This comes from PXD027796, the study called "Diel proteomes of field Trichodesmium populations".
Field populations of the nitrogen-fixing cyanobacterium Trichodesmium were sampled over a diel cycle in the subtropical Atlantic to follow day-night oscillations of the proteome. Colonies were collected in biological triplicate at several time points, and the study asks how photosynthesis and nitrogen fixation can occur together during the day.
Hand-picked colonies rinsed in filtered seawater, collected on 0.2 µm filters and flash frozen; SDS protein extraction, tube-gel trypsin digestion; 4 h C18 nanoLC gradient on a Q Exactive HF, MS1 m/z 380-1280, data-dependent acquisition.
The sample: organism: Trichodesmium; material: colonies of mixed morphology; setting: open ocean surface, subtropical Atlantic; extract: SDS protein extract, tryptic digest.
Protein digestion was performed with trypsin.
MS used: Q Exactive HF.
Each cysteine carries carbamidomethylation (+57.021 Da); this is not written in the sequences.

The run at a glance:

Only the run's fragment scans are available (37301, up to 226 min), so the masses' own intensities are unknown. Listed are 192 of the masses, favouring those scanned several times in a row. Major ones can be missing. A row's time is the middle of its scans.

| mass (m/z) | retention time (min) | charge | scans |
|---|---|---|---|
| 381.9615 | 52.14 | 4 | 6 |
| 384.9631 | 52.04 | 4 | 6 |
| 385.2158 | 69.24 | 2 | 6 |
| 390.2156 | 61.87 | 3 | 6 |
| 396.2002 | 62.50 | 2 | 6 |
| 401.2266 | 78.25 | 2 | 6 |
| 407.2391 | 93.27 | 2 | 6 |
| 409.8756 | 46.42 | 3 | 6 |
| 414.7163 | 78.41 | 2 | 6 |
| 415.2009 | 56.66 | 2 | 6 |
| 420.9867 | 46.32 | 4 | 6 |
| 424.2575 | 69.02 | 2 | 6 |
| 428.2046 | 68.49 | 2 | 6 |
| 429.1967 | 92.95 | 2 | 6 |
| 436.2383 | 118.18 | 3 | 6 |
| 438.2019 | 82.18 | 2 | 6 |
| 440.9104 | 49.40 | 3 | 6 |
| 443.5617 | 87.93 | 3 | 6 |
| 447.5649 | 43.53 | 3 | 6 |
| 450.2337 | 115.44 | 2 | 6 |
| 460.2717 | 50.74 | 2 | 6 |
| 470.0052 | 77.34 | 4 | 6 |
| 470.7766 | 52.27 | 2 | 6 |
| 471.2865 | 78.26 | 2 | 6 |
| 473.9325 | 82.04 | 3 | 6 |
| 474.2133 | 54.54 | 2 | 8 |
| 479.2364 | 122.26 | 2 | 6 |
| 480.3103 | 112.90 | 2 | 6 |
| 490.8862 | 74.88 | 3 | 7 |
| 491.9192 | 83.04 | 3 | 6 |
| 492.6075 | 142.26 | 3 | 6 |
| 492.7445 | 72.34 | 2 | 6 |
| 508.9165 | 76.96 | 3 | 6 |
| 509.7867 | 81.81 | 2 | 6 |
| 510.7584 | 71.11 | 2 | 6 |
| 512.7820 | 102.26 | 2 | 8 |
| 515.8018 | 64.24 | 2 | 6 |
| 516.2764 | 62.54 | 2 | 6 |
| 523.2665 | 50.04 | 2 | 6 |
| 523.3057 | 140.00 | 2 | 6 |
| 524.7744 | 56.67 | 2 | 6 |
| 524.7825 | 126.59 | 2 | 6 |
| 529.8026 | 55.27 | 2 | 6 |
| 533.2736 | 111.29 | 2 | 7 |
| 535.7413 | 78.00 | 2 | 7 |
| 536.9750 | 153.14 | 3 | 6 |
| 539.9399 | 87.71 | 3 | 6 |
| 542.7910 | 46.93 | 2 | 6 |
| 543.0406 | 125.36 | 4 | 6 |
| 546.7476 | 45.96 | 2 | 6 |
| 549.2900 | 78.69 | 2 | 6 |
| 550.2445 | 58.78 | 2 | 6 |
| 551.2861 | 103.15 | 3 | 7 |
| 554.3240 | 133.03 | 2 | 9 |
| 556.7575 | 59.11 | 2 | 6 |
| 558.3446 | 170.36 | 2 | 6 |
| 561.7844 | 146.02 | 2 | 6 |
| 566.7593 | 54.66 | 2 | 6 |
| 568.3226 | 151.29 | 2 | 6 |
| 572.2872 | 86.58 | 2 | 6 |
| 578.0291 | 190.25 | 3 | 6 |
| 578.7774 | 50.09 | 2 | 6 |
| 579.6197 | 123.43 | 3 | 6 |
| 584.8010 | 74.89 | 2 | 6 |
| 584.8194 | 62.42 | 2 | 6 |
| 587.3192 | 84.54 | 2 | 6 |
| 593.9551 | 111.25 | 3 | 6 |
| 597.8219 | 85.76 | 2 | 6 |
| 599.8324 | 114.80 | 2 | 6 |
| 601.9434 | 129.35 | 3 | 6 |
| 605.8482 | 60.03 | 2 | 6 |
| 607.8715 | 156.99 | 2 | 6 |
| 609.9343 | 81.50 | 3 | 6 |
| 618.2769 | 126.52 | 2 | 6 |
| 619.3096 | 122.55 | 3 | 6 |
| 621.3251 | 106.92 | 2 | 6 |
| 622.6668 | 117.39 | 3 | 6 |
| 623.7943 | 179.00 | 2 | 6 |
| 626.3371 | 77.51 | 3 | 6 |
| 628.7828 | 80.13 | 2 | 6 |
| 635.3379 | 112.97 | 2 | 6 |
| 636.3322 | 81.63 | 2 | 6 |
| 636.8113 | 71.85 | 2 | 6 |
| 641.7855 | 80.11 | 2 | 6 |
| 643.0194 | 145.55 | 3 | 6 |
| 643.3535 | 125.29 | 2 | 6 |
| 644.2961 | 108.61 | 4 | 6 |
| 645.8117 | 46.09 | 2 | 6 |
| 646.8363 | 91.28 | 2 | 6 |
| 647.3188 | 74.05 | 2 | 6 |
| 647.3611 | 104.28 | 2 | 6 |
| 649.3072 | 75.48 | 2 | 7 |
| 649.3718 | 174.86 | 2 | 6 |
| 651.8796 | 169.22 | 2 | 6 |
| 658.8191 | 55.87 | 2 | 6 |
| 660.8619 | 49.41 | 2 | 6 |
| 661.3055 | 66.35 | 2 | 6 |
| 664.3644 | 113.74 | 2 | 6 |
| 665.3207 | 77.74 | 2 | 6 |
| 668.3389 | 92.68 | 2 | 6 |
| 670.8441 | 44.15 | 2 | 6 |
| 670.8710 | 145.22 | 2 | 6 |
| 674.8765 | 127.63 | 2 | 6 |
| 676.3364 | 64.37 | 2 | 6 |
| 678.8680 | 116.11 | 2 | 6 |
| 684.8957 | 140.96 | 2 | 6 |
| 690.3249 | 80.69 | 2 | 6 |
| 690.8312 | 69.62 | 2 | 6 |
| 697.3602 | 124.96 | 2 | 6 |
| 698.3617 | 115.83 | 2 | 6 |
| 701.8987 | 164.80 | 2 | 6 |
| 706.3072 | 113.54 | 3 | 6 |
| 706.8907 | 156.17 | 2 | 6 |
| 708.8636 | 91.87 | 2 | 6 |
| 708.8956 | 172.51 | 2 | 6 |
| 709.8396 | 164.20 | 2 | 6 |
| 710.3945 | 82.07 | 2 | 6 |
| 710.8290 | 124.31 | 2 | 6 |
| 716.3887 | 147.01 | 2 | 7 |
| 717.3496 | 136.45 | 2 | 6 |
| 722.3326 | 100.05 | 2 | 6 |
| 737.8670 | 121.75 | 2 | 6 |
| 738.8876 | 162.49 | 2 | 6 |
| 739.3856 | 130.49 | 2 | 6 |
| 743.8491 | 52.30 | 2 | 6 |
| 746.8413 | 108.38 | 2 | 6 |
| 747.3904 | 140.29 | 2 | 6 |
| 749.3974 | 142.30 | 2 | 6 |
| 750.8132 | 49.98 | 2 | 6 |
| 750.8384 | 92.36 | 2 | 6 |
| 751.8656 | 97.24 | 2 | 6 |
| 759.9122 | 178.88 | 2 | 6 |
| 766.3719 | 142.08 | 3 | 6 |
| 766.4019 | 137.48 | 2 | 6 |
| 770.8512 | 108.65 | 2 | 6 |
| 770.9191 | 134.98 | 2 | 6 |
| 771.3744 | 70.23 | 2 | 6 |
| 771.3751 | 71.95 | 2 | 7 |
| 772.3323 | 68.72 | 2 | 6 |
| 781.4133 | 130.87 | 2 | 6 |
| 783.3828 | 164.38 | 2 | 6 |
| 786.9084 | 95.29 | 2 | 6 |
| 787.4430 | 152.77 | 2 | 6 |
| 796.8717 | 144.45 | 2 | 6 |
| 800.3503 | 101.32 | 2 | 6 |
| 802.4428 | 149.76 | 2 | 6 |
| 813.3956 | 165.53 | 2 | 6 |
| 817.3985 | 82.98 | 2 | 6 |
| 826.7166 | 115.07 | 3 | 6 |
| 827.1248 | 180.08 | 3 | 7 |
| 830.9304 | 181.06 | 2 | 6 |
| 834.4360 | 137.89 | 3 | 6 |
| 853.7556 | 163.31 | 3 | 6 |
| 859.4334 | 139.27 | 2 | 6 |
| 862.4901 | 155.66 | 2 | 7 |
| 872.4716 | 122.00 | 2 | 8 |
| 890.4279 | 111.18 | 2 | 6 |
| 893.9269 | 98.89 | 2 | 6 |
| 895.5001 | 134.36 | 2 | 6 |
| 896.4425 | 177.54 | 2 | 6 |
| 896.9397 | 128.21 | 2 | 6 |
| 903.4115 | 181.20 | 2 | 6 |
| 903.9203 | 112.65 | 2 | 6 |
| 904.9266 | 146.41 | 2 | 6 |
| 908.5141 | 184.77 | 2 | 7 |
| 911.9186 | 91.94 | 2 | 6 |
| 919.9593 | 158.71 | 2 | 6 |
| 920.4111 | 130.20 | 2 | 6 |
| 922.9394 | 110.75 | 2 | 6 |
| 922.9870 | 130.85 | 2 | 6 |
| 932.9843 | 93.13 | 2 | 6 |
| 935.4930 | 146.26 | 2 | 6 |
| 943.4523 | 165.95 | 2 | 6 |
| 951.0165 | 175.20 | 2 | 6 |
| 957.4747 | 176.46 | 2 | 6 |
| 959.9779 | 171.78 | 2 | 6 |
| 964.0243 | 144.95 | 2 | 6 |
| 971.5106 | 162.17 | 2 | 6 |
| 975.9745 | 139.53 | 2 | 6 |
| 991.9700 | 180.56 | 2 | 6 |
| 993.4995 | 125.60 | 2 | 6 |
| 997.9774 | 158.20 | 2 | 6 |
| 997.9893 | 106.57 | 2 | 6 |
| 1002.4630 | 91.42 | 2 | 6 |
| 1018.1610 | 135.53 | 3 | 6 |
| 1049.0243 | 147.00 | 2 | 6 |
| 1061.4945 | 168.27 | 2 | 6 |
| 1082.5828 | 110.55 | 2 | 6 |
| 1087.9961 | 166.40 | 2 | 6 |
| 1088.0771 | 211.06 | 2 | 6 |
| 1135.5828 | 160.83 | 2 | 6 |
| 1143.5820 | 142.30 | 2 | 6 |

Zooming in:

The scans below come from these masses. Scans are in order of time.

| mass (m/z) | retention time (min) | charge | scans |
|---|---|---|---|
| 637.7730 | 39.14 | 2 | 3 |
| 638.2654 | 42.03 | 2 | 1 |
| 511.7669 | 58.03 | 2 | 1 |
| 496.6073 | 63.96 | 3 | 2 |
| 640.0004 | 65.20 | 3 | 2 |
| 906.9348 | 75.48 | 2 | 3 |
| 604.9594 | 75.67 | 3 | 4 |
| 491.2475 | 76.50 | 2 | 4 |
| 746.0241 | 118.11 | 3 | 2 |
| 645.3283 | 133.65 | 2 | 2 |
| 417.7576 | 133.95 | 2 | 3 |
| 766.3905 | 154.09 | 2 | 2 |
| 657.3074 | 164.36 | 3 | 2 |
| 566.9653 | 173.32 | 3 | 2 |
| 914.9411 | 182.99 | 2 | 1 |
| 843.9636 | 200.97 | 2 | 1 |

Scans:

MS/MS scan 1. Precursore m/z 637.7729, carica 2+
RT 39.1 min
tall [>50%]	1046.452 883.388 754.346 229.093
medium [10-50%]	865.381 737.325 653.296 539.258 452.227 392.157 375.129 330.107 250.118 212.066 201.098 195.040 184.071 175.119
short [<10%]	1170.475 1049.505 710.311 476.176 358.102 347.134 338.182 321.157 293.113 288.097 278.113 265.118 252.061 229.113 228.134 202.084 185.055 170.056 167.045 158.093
Annotation:
| m/z | ion |
|---|---|
| 754.346 | y6 |
| 883.388 | y7 |
| 229.093 | b2 |
| 1046.452 | y8 |
| 212.066 | b2-NH3 |
| 184.071 | int NS-H2O |
| 653.296 | y5 |
| 539.258 | y4 |
| 375.129 | b3-NH3 |
| 865.381 | y7-H2O |
| 392.157 | b3 |
| 737.325 | y6-NH3 |
| 175.119 | y1 |
| 452.227 | y3 |
| 250.118 | int NY-CO |
| 201.098 | a2 |
| 265.118 | int YE-CO |
| 338.182 | y2 |
| 321.157 | y2-NH3 |
| 293.113 | int YE |
| 158.093 | y1-NH3 |
| 278.113 | int NY |
| 202.084 | int NS |
Match: NNYETNSNYR
Probability correct: 99%
Alternatives: -

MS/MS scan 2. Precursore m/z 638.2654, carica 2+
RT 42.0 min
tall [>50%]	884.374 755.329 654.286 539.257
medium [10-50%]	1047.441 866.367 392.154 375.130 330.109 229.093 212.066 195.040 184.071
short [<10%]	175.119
Relative to scan 1, the neutral mass is about 0.98 Da heavier. Shared peaks include that scan's b2, b3, y1 and y4. Shifted by that mass: scan 1's y5 to 654.286, y6 to 755.329, y7 to 884.374, y8 to 1047.441.
Annotation:
| m/z | ion |
|---|---|
| 539.257 | y4 |
| 755.329 | y6 |
| 884.374 | y7 |
| 654.286 | y5 |
| 229.093 | b2 |
| 212.066 | b2-NH3 |
| 1047.441 | y8 |
| 866.367 | y7-H2O |
| 375.130 | b3-NH3 |
| 392.154 | b3 |
| 175.119 | y1 |
Match: NNYETN(+0.98)SNYR
Probability correct: 98%
Alternatives: -

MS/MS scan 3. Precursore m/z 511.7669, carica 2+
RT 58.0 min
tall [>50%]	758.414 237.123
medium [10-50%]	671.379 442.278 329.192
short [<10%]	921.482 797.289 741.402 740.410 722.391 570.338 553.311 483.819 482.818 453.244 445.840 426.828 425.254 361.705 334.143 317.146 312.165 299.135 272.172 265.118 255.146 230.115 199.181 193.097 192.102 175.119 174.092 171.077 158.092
Annotation:
| m/z | ion |
|---|---|
| 237.123 | a2 |
| 758.414 | y7 |
| 671.379 | y6 |
| 329.192 | y3 |
| 442.278 | y4 |
| 265.118 | b2 |
| 312.165 | y3-NH3 |
| 570.338 | y5 |
| 175.119 | y1 |
| 255.146 | y2-NH3 |
| 921.482 | y8 |
| 740.410 | y7-H2O |
| 272.172 | y2 |
| 425.254 | y4-NH3 |
| 741.402 | y7-NH3 |
| 334.143 | b3-H2O |
| 553.311 | y5-NH3 |
| 299.135 | int STQ-H2O |
| 317.146 | int STQ |
| 230.115 | int TQ |
| 158.092 | y1-NH3 |
Match: TYSTQLGPR
Probability correct: 99%
Alternatives: -

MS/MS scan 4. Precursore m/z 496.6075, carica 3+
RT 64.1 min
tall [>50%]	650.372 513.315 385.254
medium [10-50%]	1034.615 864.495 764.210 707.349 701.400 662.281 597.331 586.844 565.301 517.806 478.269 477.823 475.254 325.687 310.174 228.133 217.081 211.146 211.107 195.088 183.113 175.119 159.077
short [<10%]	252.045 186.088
Annotation:
| m/z | ion |
|---|---|
| 385.254 | y3 |
| 650.372 | y5 |
| 513.315 | y4 |
| 175.119 | y1 |
| 707.349 | b8-H2O |
| 864.495 | y7 |
| 195.088 | int GH |
| 159.077 | b2 |
| 325.687 | y5^2 |
| 1034.615 | y9 |
| 517.806 | y9^2 |
Match: SATGHGLTLHQPIR
Probability correct: 99%
Alternatives: -

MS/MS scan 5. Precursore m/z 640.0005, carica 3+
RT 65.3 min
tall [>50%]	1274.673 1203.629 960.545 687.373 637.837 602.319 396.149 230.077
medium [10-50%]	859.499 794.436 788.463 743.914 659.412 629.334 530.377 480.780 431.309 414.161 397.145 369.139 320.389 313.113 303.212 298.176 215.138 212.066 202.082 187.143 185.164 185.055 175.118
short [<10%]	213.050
Annotation: nothing assigned
Match: unassigned

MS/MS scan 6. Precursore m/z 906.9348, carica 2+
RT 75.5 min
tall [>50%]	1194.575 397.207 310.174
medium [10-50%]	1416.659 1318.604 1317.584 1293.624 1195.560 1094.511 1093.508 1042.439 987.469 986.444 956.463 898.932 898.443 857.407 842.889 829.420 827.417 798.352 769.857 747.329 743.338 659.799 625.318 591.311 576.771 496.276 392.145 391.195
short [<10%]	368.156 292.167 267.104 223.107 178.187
Annotation:
| m/z | ion |
|---|---|
| 397.207 | y3 |
| 310.174 | y2 |
| 1194.575 | y10 |
| 956.463 | y8 |
| 391.195 | b3 |
| 1094.511 | y9+i |
| 496.276 | y4 |
| 1416.659 | b12 |
| 1093.508 | y9 |
| 1293.624 | y11 |
| 986.444 | b8 |
| 827.417 | y7 |
| 1317.584 | b11 |
| 842.889 | y14^2 |
| 743.338 | b13-H2O^2 |
| 857.407 | b7 |
| 625.318 | y5 |
| 392.145 | int FDE |
| 829.420 | a7 |
| 368.156 | int THE |
| 292.167 | y2-H2O |
Match: KFDEVTHETTEVSYK
Probability correct: 99%
Alternatives: -

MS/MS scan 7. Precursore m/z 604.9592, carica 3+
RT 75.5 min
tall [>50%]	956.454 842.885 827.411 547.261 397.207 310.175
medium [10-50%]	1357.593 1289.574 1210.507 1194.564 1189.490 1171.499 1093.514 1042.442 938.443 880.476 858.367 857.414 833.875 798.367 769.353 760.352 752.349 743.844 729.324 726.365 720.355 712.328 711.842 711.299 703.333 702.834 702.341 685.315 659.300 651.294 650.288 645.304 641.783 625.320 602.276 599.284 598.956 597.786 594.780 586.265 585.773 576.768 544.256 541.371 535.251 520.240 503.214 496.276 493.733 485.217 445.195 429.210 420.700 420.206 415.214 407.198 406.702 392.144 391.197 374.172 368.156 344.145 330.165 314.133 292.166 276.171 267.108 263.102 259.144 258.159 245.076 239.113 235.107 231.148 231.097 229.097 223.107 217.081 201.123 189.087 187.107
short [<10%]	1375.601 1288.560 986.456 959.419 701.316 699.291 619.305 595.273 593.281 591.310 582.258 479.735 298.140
The same neutral mass as scan 6, in a different charge state and at about the same time. Recurring here: scan 6's y3, y4, y5, y7, y8, y9, y10 and y14^2.
Annotation:
| m/z | ion |
|---|---|
| 827.411 | y7 |
| 397.207 | y3 |
| 956.454 | y8 |
| 310.175 | y2 |
| 842.885 | y14^2 |
| 547.261 | y9^2 |
| 496.276 | y4 |
| 769.353 | y13^2 |
| 599.284 | p-NH3^3 |
| 429.210 | b7^2 |
| 720.355 | b6 |
| 726.365 | y6 |
| 392.144 | int FDE |
| 1093.514 | y9 |
| 1194.564 | y10 |
| 263.102 | int FD |
| 245.076 | int DE |
| 659.300 | b11^2 |
| 702.341 | b6-H2O |
| 217.081 | int DE-CO |
| 239.113 | int TH |
| 597.786 | y10^2 |
| 703.333 | b6-NH3 |
| 493.733 | b8^2 |
| 833.875 | b14^2 |
| 344.145 | int DEV |
| 625.320 | y5 |
| 420.700 | b7-NH3^2 |
| 585.773 | b10-H2O^2 |
| 857.414 | b7 |
| 938.443 | y8-H2O |
| 391.197 | b3 |
| 586.265 | b10-NH3^2 |
| 485.217 | b8-NH3^2 |
| 368.156 | int THE |
| 267.108 | int HE |
| 544.256 | b9^2 |
| 258.159 | b2-H2O |
| 231.097 | int ET |
| 235.107 | int FD-CO |
| 752.349 | b13^2 |
| 259.144 | b2-NH3 |
| 276.171 | b2 |
| 330.165 | int EVT |
| 598.956 | p-H2O^3 |
| 594.780 | b10^2 |
| 201.123 | int VT |
| 292.166 | y2-H2O |
| 702.834 | y12-H2O^2 |
| 520.240 | b4 |
| 711.842 | y12^2 |
| 374.172 | b3-NH3 |
| 743.844 | b13-NH3^2 |
| 445.195 | int DEVT |
| 760.352 | y13-H2O^2 |
| 535.251 | b9-H2O^2 |
| 420.206 | b7-H2O^2 |
| 602.276 | b5-NH3 |
| 503.214 | b4-NH3 |
| 187.107 | int VS |
| 619.305 | b5 |
| 986.456 | b8 |
| 591.310 | a5 |
Match: KFDEVTHETTEVSYK
Probability correct: 99%
Alternatives: -

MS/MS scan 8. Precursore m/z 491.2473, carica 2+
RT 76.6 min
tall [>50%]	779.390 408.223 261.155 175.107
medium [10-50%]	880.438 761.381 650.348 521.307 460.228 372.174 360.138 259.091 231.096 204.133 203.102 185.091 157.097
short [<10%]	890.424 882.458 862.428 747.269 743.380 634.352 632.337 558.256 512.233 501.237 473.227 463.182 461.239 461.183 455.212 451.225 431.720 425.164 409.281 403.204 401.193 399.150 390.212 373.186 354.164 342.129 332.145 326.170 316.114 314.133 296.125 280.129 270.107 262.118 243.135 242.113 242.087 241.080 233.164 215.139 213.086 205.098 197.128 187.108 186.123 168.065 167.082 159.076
Annotation:
| m/z | ion |
|---|---|
| 408.223 | y4 |
| 261.155 | y3 |
| 175.107 | a2 |
| 779.390 | y7 |
| 203.102 | b2 |
| 650.348 | y6 |
| 521.307 | y5 |
| 185.091 | b2-H2O |
| 259.091 | int Q(+0.98)E |
| 204.133 | y2 |
| 231.096 | int TQ(+0.98) |
| 761.381 | y7-H2O |
| 880.438 | y8 |
| 360.138 | int TQ(+0.98)E |
| 372.174 | int Q(+0.98)EI |
| 632.337 | y6-H2O |
| 314.133 | b3-H2O |
| 354.164 | int Q(+0.98)EI-H2O |
| 186.123 | y2-H2O |
| 213.086 | int TQ(+0.98)-H2O |
| 241.080 | int Q(+0.98)E-H2O |
| 215.139 | int EI-CO |
| 390.212 | y4-H2O |
| 243.135 | int EI |
| 342.129 | int TQ(+0.98)E-H2O |
| 262.118 | int FGG |
| 461.183 | b4 |
| 862.428 | y8-H2O |
| 431.720 | y8-H2O^2 |
| 187.108 | y2-NH3 |
| 205.098 | int FG |
| 332.145 | b3 |
Match: TTQ(+0.98)EIFGGK
Probability correct: 99%
Alternatives: -

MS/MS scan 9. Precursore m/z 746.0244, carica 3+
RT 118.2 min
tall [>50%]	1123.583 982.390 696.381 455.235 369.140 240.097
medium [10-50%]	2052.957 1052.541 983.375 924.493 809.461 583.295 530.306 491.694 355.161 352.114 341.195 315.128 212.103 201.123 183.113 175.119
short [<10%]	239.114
Annotation: nothing assigned
Match: no reliable match

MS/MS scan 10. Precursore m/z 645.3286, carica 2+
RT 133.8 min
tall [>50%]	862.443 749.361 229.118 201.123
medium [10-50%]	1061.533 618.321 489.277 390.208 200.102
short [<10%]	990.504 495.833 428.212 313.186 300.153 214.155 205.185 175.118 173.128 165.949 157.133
Annotation:
| m/z | ion |
|---|---|
| 201.123 | a2 |
| 862.443 | y7 |
| 749.361 | y6 |
| 229.118 | b2 |
| 200.102 | int AQ |
| 1061.533 | y9 |
| 390.208 | y3 |
| 618.321 | y5 |
| 489.277 | y4 |
| 300.153 | b3 |
| 990.504 | y8 |
| 428.212 | b4 |
| 313.186 | int IAQ |
| 175.118 | y1 |
Match: DIAQLMEVSQR
Probability correct: 99%
Alternatives: -

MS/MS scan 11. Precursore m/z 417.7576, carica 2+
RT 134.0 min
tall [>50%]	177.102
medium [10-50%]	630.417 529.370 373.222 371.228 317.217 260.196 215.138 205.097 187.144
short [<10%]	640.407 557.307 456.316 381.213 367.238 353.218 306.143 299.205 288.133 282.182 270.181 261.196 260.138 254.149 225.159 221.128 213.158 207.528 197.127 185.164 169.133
Annotation:
| m/z | ion |
|---|---|
| 177.102 | a2 |
| 317.217 | y3 |
| 630.417 | y6 |
| 187.144 | int TL-CO |
| 529.370 | y5 |
| 215.138 | int TL |
| 205.097 | b2 |
| 260.196 | y2 |
| 371.228 | int TLVG |
| 270.181 | int LVG |
| 306.143 | b3 |
| 288.133 | b3-H2O |
| 197.127 | int TL-H2O |
| 557.307 | b6-H2O |
| 299.205 | y3-H2O |
| 185.164 | int LV-CO |
| 213.158 | int LV |
Match: GFTLVGLK
Probability correct: 45%
Alternatives: -

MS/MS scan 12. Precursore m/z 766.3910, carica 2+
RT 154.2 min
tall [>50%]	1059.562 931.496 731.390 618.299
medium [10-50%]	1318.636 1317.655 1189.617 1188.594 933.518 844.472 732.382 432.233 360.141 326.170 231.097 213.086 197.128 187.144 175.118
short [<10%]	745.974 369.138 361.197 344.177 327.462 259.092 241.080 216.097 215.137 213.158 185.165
Annotation:
| m/z | ion |
|---|---|
| 618.299 | y5 |
| 731.390 | y6 |
| 1059.562 | y9 |
| 1188.594 | y10 |
| 197.128 | b2-H2O |
| 187.144 | a2 |
| 844.472 | y7 |
| 326.170 | b3-H2O |
| 1317.655 | y11 |
| 231.097 | int TE |
| 213.086 | int TE-H2O |
| 360.141 | int TEE |
| 344.177 | b3 |
| 215.137 | b2 |
| 259.092 | int EE |
| 241.080 | int EE-H2O |
| 216.097 | int SQ |
Match: ITEESQLIYNGHK
Probability correct: 99%
Alternatives: -

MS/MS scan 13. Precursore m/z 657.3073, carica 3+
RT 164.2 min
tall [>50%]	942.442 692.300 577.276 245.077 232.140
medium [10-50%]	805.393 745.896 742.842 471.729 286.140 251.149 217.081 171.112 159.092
Annotation: nothing assigned
Match: no reliable match

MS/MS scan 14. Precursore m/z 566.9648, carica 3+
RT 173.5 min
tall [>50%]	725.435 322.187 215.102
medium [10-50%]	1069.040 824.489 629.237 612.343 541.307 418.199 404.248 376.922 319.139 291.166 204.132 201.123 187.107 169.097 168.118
Annotation:
| m/z | ion |
|---|---|
| 725.435 | y7 |
| 215.102 | b2 |
| 322.187 | int LAH |
| 291.166 | y3 |
| 201.123 | int IS |
| 824.489 | y8 |
| 541.307 | y5 |
| 612.343 | y6 |
| 187.107 | a2 |
| 404.248 | y4 |
| 204.132 | y2 |
| 319.139 | int NGF |
Match: VDLDNGFNVLAHISGK
Probability correct: 99%
Alternatives: -

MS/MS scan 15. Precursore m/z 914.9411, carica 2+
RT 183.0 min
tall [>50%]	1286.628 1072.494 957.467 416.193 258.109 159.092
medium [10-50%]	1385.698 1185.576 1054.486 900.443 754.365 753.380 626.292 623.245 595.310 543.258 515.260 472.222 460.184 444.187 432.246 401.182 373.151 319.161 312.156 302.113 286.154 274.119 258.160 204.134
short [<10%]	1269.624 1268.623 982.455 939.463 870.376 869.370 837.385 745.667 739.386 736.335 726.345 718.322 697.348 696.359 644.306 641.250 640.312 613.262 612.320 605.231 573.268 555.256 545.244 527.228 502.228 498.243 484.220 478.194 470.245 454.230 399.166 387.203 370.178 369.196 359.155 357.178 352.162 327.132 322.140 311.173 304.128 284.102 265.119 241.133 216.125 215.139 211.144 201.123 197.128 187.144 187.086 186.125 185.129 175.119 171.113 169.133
Annotation:
| m/z | ion |
|---|---|
| 159.092 | W immonium |
| 1072.494 | y10 |
| 1286.628 | y12 |
| 416.193 | a4 |
| 957.467 | y9 |
| 258.109 | b3 |
| 444.187 | b4 |
| 302.113 | int DW |
| 432.246 | y4 |
| 274.119 | int DW-CO |
| 1185.576 | y11 |
| 319.161 | y3 |
| 595.310 | y5 |
| 753.380 | y7 |
| 204.134 | y2 |
| 543.258 | b5 |
| 286.154 | int WV |
| 258.160 | int WV-CO |
| 373.151 | int ADW |
| 1385.698 | y13 |
| 472.222 | int ADWV |
| 900.443 | y8 |
| 1054.486 | y10-H2O |
| 626.292 | b6-H2O |
| 515.260 | a5 |
| 401.182 | int DWV |
| 696.359 | y6 |
| 644.306 | b6 |
| 197.128 | int TI-H2O |
| 187.144 | int TI-CO |
| 387.203 | int WVT |
| 1268.623 | y12-H2O |
| 186.125 | y2-H2O |
| 739.386 | b7-H2O |
| 502.228 | int DWVT |
| 304.128 | int GTY-H2O |
| 201.123 | int VT |
| 215.139 | int TI |
| 939.463 | y9-H2O |
| 265.119 | int TY |
| 322.140 | int GTY |
Match: AADWVTIN(+0.98)GFGTYLDGK
Probability correct: 99%
Alternatives: -

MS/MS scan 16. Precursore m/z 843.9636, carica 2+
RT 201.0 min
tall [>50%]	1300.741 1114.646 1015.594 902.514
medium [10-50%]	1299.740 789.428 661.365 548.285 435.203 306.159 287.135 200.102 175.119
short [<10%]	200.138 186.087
Annotation:
| m/z | ion |
|---|---|
| 1015.594 | y8 |
| 902.514 | y7 |
| 306.159 | y2 |
| 1299.740 | y11 |
| 661.365 | y5 |
| 435.203 | y3 |
| 789.428 | y6 |
| 548.285 | y4 |
| 287.135 | b4 |
| 175.119 | y1 |
| 200.102 | b3 |
| 186.087 | int GQ |
Match: AAGSTGQVLLQLLEMR
Probability correct: 99%
Alternatives: -

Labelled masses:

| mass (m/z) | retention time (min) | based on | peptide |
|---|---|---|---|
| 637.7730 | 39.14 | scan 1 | NNYETNSNYR |
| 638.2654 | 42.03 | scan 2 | NNYETN(+0.98)SNYR |
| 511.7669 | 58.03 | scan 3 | TYSTQLGPR |
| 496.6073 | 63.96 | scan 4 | SATGHGLTLHQPIR |
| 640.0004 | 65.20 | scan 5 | unlabelled |
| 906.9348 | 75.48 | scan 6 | KFDEVTHETTEVSYK |
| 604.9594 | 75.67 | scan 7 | KFDEVTHETTEVSYK |
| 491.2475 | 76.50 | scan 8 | TTQ(+0.98)EIFGGK |
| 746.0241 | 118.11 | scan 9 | unlabelled |
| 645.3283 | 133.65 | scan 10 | DIAQLMEVSQR |
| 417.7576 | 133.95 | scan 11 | GFTLVGLK (only a guess) |
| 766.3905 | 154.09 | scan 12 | ITEESQLIYNGHK |
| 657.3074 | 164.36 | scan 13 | unlabelled |
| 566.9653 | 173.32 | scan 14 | VDLDNGFNVLAHISGK |
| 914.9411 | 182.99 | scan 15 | AADWVTIN(+0.98)GFGTYLDGK |
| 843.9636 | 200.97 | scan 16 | AAGSTGQVLLQLLEMR |